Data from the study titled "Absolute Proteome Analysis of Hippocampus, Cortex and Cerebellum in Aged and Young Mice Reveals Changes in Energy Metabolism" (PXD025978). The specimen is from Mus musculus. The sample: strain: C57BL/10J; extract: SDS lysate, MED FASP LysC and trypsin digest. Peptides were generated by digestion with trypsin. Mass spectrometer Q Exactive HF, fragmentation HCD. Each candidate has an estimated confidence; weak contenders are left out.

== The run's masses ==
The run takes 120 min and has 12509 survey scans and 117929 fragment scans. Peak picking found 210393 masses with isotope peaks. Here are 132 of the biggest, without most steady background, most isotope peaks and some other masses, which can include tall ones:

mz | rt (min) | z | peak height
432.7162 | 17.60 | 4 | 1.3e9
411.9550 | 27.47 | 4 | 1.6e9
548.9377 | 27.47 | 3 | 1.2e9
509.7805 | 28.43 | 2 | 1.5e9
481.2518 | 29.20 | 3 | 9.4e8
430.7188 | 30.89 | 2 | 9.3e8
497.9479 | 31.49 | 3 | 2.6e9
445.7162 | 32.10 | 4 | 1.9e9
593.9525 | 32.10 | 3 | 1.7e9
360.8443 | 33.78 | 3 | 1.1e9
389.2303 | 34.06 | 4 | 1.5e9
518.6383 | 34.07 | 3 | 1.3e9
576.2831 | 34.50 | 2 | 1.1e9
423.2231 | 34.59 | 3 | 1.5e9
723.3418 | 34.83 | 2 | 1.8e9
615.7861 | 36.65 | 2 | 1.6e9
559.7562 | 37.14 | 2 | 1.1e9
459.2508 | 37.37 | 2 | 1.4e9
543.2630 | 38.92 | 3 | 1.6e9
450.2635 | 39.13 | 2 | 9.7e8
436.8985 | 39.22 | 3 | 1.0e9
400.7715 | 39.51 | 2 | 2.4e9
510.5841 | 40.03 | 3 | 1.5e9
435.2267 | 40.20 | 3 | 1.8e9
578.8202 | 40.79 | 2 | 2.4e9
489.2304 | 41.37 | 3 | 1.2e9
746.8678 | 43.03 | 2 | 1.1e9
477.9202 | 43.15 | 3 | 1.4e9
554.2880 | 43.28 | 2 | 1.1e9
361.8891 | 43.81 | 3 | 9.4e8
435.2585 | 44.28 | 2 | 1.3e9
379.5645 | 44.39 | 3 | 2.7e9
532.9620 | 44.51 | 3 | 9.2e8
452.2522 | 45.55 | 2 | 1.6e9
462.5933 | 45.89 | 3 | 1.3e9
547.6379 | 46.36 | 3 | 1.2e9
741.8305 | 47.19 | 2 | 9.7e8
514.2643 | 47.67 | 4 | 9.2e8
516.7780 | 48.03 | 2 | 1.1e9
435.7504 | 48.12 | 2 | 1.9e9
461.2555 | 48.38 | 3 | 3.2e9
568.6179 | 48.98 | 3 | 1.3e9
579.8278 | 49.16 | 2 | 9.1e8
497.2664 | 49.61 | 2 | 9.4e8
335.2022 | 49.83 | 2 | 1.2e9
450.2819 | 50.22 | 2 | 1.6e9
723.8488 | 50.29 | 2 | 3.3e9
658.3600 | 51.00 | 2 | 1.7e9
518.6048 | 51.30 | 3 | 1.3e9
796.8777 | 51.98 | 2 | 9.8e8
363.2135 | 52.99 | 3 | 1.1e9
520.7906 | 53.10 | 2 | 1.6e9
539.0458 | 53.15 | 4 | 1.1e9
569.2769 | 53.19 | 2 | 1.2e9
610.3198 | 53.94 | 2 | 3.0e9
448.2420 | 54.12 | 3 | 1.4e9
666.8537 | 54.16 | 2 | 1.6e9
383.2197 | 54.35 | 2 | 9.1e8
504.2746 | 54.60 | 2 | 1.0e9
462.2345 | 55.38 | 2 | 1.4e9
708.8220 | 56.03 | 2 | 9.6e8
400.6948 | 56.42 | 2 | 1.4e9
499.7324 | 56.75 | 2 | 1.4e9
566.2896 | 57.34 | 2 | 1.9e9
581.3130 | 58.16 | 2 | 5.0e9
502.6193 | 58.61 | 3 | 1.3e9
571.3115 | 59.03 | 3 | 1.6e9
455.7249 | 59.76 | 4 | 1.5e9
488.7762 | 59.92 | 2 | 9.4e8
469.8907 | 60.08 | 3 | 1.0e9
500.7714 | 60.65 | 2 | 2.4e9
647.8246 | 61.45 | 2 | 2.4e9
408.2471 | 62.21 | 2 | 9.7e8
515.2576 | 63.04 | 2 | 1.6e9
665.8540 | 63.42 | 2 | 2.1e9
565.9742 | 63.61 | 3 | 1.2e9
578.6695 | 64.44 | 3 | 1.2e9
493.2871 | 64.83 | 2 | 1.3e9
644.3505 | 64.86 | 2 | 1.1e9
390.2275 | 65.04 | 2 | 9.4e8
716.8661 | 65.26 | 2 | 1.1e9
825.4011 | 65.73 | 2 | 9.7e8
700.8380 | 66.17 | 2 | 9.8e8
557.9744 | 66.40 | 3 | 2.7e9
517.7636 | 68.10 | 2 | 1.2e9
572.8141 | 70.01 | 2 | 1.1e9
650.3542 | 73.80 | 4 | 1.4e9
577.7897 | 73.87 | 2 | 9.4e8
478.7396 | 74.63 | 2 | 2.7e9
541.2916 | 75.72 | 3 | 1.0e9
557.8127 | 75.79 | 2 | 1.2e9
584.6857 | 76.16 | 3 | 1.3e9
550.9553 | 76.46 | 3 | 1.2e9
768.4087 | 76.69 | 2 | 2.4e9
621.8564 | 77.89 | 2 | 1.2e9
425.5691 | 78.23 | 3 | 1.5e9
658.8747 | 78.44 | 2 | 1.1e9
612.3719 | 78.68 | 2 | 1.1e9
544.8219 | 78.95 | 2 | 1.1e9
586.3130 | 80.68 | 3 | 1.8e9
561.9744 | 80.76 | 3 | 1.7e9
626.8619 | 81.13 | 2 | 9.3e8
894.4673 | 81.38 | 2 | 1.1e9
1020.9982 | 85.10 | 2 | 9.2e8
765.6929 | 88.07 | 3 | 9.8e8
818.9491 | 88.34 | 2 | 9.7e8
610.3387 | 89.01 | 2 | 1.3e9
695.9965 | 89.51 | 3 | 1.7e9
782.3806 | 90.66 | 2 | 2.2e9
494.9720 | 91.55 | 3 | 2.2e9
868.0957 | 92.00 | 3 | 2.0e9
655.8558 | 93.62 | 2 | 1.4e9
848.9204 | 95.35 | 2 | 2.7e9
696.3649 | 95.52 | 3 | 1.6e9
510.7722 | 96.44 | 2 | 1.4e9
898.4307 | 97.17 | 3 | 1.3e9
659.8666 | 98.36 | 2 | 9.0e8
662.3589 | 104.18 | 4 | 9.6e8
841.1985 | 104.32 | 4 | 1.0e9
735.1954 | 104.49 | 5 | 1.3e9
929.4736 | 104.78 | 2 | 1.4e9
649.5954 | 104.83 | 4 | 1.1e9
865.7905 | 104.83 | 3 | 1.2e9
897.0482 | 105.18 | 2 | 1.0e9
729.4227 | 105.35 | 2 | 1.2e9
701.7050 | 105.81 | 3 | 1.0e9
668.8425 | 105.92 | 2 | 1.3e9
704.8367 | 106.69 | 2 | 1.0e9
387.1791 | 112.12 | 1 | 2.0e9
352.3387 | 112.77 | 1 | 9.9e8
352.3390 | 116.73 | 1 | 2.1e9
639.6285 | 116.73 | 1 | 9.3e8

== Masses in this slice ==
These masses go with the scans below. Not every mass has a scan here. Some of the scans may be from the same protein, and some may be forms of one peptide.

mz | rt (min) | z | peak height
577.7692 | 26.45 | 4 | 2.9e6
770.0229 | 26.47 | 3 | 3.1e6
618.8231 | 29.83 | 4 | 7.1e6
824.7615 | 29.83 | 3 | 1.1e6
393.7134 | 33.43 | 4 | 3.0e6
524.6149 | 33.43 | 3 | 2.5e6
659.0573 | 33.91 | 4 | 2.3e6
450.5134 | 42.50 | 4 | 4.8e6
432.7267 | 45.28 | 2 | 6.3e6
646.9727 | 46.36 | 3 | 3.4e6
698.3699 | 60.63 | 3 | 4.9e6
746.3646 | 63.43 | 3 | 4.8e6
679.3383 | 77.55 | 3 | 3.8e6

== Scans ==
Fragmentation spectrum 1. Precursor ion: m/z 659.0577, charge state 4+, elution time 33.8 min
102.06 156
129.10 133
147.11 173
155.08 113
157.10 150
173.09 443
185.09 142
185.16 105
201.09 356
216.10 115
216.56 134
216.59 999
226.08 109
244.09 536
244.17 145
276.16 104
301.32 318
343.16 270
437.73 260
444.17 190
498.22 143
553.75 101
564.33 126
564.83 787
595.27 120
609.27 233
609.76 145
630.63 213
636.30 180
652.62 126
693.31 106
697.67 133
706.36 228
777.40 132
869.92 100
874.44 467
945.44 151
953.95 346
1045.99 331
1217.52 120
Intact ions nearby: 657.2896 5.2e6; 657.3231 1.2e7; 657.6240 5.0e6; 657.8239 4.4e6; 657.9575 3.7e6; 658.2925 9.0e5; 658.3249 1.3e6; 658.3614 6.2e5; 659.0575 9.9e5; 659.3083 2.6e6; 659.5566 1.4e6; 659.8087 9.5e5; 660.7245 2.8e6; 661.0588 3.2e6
Assignments: {"102.06": "E immonium", "129.10": "y1-H2O", "147.11": "y1", "157.10": "int(PS-CO)", "173.09": "a2", "185.09": "int(PS)", "201.09": "b2", "216.10": "int(EN-CO)", "226.08": "int(EN-H2O)", "244.09": "int(EN)", "276.16": "y2", "343.16": "int(NEV)", "437.73": "y8++", "444.17": "b4", "595.27": "b12-NH3++", "636.30": "y18+++", "697.67": "y20+++", "706.36": "y6", "777.40": "y7", "869.92": "y16++", "874.44": "y8", "945.44": "y18-NH3++", "953.95": "y18++", "1045.99": "y20++"}
Candidate sequences:
1. AENEVPSPASSHHSSNQPASLTEEK, 0.90

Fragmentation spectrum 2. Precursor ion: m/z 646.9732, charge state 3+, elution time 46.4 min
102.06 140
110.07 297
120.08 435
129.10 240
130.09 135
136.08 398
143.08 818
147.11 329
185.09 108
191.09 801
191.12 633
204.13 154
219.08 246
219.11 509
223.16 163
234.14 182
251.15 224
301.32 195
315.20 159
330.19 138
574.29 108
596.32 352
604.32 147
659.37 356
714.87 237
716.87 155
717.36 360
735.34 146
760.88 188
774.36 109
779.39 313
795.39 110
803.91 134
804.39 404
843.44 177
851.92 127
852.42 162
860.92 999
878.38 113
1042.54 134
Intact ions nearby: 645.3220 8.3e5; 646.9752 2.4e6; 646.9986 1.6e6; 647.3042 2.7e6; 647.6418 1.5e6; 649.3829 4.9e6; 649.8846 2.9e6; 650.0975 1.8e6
Assignments: {"102.06": "E immonium", "129.10": "y1-H2O", "130.09": "y1-NH3", "136.08": "Y immonium", "147.11": "y1", "185.09": "int(SP)", "191.09": "a2", "219.08": "b2", "234.14": "y2", "330.19": "y7++", "659.37": "y7", "714.87": "y14++", "779.39": "y15++", "851.92": "y16-H2O++", "852.42": "y16-H2O++ 13C", "860.92": "y16++", "878.38": "b7"}
Candidate sequences:
1. SMYENRPMSPSPASGLSK, 0.90

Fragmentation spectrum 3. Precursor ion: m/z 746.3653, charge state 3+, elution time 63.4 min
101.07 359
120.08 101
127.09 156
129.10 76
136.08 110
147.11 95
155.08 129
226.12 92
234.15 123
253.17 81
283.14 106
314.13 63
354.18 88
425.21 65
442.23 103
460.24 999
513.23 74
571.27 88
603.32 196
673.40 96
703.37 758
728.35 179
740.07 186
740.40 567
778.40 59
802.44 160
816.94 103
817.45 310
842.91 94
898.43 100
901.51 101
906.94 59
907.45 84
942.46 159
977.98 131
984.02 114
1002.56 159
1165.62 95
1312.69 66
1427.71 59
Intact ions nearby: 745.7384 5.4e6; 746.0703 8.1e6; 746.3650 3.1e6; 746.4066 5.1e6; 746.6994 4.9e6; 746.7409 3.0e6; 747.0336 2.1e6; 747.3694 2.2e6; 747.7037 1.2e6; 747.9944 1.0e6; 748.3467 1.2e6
Assignments: {"101.07": "Q immonium", "120.08": "F immonium", "127.09": "a2", "129.10": "y1-H2O", "136.08": "Y immonium", "147.11": "y1", "155.08": "b2", "283.14": "b3", "354.18": "b4", "425.21": "b5", "673.40": "y6", "778.40": "y13++", "802.44": "y7", "842.91": "y14++", "898.43": "y15-NH3++", "901.51": "y8", "906.94": "y15++", "907.45": "y15++ 13C", "942.46": "y16++", "977.98": "y17++", "1002.56": "y9", "1165.62": "y10", "1312.69": "y11", "1427.71": "y12"}
Candidate sequences:
1. GPQAAQEQDFYTVELERGAK, 0.99

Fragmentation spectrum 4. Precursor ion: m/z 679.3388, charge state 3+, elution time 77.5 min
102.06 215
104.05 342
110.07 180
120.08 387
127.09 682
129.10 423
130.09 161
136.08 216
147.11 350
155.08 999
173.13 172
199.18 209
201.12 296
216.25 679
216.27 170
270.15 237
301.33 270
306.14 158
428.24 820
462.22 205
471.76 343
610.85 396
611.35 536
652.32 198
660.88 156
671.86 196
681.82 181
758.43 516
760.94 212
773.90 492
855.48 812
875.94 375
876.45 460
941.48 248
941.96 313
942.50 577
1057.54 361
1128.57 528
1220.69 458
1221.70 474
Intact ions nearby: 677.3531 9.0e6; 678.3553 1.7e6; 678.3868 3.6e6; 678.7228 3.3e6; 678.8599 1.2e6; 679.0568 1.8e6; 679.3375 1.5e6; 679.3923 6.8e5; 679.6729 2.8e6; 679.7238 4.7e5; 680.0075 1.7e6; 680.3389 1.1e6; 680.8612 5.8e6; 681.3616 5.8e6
Assignments: {"104.05": "M immonium", "120.08": "F immonium", "127.09": "a2", "129.10": "y1-H2O", "130.09": "y1-NH3", "147.11": "y1", "155.08": "b2", "306.14": "int(GFT)", "428.24": "y9++", "471.76": "y10++", "671.86": "y14++", "758.43": "y8", "773.90": "y16++", "855.48": "y9", "875.94": "y18++", "876.45": "y18++ 13C", "941.48": "y19++", "942.50": "y10", "1057.54": "y11", "1128.57": "y12"}
Candidate sequences:
1. GPMGFGFTIADSPGGGGQRVK, 0.99

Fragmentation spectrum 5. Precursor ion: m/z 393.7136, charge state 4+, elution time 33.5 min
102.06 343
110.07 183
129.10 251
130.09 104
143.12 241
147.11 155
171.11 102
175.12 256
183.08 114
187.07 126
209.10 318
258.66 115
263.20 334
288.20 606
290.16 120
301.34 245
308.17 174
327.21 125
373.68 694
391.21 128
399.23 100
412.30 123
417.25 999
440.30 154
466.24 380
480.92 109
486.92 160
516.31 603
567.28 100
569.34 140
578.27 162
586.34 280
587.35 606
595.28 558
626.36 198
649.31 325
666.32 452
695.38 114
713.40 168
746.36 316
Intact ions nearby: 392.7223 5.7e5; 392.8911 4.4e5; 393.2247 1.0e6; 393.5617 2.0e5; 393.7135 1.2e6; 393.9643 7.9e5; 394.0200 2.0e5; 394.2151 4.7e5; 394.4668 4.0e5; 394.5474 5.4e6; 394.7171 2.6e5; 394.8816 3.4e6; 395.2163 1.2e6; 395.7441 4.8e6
Assignments: {"102.06": "E immonium", "129.10": "y1-H2O", "130.09": "y1-NH3", "143.12": "a2", "147.11": "y1", "171.11": "b2", "327.21": "b3", "373.68": "y7++", "412.30": "a4", "440.30": "b4", "486.92": "y14+++", "578.27": "y5", "649.31": "y6", "746.36": "y7"}
Candidate sequences:
1. IGRIIEGSPADRCGK, 0.99
Probably mixed in: HAVTGEAVELR/3 at m/z 394.55, with y1 175.12, b2 209.10, y2 288.20, b3 308.17, y3 417.25, b5 466.24, y4 516.31, y5 587.35, b6 595.28, b7 666.32

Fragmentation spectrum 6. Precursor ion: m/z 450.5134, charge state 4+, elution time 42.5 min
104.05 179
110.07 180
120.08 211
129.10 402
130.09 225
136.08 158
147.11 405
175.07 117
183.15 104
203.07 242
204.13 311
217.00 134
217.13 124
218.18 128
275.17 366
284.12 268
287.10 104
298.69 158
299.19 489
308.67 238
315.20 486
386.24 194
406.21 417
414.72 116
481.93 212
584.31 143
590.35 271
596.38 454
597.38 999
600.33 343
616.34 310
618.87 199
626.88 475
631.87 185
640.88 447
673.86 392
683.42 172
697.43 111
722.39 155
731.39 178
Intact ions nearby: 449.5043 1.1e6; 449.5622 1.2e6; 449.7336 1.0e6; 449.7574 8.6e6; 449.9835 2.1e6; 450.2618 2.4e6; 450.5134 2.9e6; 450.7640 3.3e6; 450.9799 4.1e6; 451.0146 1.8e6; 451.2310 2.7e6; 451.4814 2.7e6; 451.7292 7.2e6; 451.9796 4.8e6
Assignments: {"104.05": "M immonium", "129.10": "y1-H2O", "130.09": "y1-NH3", "147.11": "y1", "204.13": "y2", "275.17": "y3", "406.21": "y4", "590.35": "b11++", "631.87": "b12-H2O++", "640.88": "b12++"}
Candidate sequences:
1. VLRPLRTQTGGTIMAGK, 0.90

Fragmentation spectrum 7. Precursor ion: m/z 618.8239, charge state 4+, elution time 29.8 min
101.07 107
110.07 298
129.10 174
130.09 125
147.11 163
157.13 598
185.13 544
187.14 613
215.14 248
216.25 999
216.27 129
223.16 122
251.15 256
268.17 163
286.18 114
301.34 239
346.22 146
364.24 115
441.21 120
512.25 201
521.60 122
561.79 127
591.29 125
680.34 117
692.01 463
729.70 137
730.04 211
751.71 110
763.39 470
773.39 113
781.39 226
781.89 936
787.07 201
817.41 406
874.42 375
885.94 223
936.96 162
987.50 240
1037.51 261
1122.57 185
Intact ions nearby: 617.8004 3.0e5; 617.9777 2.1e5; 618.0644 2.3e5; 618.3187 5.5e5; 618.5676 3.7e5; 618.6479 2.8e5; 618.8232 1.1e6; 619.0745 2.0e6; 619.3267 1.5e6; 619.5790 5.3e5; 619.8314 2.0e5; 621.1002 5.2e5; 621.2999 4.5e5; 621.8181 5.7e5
Assignments: {"101.07": "Q immonium", "110.07": "H immonium", "129.10": "y1-H2O", "130.09": "y1-NH3", "147.11": "y1", "157.13": "a2", "185.13": "b2", "187.14": "int(TI-CO)", "215.14": "int(TI)", "268.17": "b3-H2O", "286.18": "b3", "441.21": "int(TTTH)", "521.60": "y14+++", "561.79": "y10++", "692.01": "y19+++", "729.70": "y20+++", "730.04": "y20+++ 13C", "763.39": "y21+++", "773.39": "y14-NH3++", "781.89": "y14++", "787.07": "y22+++", "817.41": "y15++", "874.42": "b17-H2O++", "885.94": "y16++", "1037.51": "y19++", "1122.57": "y10"}
Candidate sequences:
1. IATITTTHAPSQQGTQETRTTTK, 0.90

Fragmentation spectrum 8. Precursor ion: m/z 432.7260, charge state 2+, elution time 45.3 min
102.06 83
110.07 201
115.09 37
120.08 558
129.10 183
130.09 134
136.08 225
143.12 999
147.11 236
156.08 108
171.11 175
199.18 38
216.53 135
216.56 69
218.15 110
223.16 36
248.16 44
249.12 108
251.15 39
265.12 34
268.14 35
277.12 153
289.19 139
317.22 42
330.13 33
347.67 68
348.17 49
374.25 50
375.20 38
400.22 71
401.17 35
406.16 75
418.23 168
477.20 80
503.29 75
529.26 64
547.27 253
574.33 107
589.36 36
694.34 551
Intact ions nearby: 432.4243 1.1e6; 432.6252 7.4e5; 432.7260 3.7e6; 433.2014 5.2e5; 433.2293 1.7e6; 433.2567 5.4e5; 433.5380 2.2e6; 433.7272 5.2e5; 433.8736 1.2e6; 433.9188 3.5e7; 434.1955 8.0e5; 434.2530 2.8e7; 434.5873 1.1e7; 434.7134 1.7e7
Assignments: {"102.06": "E immonium", "120.08": "F immonium", "129.10": "y1-H2O", "130.09": "y1-NH3", "143.12": "a2", "147.11": "y1", "171.11": "b2", "218.15": "y2", "249.12": "int(FE-CO)", "277.12": "int(FE)", "289.19": "y3", "330.13": "int(EEA)", "347.67": "y6++", "400.22": "y4-H2O", "401.17": "int(EEAA)", "406.16": "int(FEE)", "418.23": "y4", "477.20": "int(FEEA)", "529.26": "y5-H2O", "547.27": "y5", "694.34": "y6"}
Candidate sequences:
1. GLFEEAAK, 0.99

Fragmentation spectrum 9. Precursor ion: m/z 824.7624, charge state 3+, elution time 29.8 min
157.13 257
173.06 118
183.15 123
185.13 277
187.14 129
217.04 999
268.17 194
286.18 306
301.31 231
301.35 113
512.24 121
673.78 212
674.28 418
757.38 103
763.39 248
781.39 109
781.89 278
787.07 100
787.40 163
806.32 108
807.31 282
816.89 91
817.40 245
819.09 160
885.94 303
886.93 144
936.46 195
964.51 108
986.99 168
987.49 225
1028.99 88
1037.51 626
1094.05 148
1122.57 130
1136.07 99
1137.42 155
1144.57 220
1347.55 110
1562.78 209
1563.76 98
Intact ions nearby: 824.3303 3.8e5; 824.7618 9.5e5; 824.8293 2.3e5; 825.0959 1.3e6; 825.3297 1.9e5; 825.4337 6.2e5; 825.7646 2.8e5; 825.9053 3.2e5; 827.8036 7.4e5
The same neutral mass as scan 7, at another charge and at about the same time. The peaks in common include that scan's b3, y10, y14++, y15++, y16++, y19++, y21+++ and y22+++.
Assignments: {"157.13": "a2", "185.13": "b2", "268.17": "b3-H2O", "286.18": "b3", "763.39": "y21+++", "781.89": "y14++", "787.07": "y22+++", "787.40": "y22+++ 13C", "817.40": "y15++", "819.09": "p-NH3+++", "885.94": "y16++", "936.46": "y17++", "964.51": "y8", "986.99": "y18++", "987.49": "y18++ 13C", "1028.99": "y19-NH3++", "1037.51": "y19++", "1094.05": "y20++", "1122.57": "y10", "1136.07": "y21-NH3++", "1144.57": "y21++", "1562.78": "y14"}
Candidate sequences:
1. IATITTTHAPSQQGTQETRTTTK, 0.90

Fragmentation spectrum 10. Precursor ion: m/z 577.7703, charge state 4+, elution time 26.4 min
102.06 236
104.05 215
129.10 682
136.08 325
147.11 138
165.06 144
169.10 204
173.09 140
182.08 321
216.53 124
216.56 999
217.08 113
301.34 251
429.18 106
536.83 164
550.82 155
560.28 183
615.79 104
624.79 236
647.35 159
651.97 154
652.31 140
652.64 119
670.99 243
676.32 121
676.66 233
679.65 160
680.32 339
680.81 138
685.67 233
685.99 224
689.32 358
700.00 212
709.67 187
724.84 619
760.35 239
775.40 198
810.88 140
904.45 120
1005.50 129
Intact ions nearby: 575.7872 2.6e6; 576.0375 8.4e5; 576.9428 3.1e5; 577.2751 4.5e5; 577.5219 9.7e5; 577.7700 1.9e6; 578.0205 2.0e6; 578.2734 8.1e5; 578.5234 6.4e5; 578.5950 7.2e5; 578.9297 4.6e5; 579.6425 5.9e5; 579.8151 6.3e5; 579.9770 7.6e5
Assignments: {"102.06": "E immonium", "104.05": "M immonium", "129.10": "y1-H2O", "147.11": "y1", "560.28": "y9++", "615.79": "y10-H2O++", "624.79": "y10++", "647.35": "y5", "680.32": "y11-H2O++", "680.81": "y11-NH3++", "689.32": "y11++", "724.84": "y12++", "760.35": "y13++", "775.40": "y6", "810.88": "y14++", "904.45": "y7", "1005.50": "y8"}
Candidate sequences:
1. MKPAMETAAEENTEQSQERK, 0.99

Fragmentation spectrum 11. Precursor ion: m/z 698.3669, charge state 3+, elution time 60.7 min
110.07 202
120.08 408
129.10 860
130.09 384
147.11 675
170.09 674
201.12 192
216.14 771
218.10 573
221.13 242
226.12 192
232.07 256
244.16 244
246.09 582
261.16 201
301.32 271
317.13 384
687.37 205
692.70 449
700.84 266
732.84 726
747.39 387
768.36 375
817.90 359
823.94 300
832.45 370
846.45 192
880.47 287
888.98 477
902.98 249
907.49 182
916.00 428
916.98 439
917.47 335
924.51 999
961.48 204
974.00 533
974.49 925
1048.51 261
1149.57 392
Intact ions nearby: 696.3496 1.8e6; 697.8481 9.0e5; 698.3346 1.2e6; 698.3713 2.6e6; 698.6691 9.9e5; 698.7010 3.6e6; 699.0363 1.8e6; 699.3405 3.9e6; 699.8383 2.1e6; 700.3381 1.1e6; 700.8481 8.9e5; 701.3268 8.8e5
Assignments: {"129.10": "y1-H2O", "130.09": "y1-NH3", "147.11": "y1", "201.12": "int(LS)", "218.10": "a2", "246.09": "b2", "261.16": "y2", "317.13": "b3", "692.70": "p-NH3+++", "823.94": "y15-NH3++", "832.45": "y15++", "880.47": "y16-NH3++", "888.98": "y16++", "916.00": "y17-NH3++", "916.98": "b17++", "924.51": "y17++", "974.00": "b18++", "974.49": "b18++ 13C", "1149.57": "b10"}
Candidate sequences:
1. NMALSIAERYRAQGISANK, 0.90
Probably mixed in: FTTSDVAAIETDK/2 at m/z 699.34, with y7 747.39, y8 846.45, y9 961.48, y10 1048.51

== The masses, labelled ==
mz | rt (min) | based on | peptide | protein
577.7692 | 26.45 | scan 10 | MKPAMETAAEENTEQSQERK | Gpm6b
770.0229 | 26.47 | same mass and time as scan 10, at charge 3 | MKPAMETAAEENTEQSQERK | Gpm6b
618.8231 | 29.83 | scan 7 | IATITTTHAPSQQGTQETRTTTK | Magi1
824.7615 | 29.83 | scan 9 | IATITTTHAPSQQGTQETRTTTK | Magi1
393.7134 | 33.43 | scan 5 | IGRIIEGSPADRCGK | a variant or close relative of Magi1
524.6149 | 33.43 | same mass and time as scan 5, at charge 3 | IGRIIEGSPADRCGK | a variant or close relative of Magi1
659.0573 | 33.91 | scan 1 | AENEVPSPASSHHSSNQPASLTEEK | Magi1
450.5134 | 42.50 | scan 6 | VLRPLRTQTGGTIMAGK | Hdac11
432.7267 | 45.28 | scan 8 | GLFEEAAK | Nup93
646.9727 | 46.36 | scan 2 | SMYENRPMSPSPASGLSK | Magi1
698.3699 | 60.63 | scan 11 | NMALSIAERYRAQGISANK | Nup93
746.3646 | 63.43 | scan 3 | GPQAAQEQDFYTVELERGAK | Magi1
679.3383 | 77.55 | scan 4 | GPMGFGFTIADSPGGGGQRVK | Magi1

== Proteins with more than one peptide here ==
- Scans 1, 2, 3, 4, 5, 7 and 9: 6 peptides of Membrane-associated guanylate kinase, WW and PDZ domain-containing protein 1 (Magi1, Q6RHR9) or of its close relatives.
- Scans 8 and 11: 2 peptides of Nuclear pore complex protein Nup93 (Nup93, Q8BJ71). These scans cover residues 620-627 and 665-683 of its 819 residues.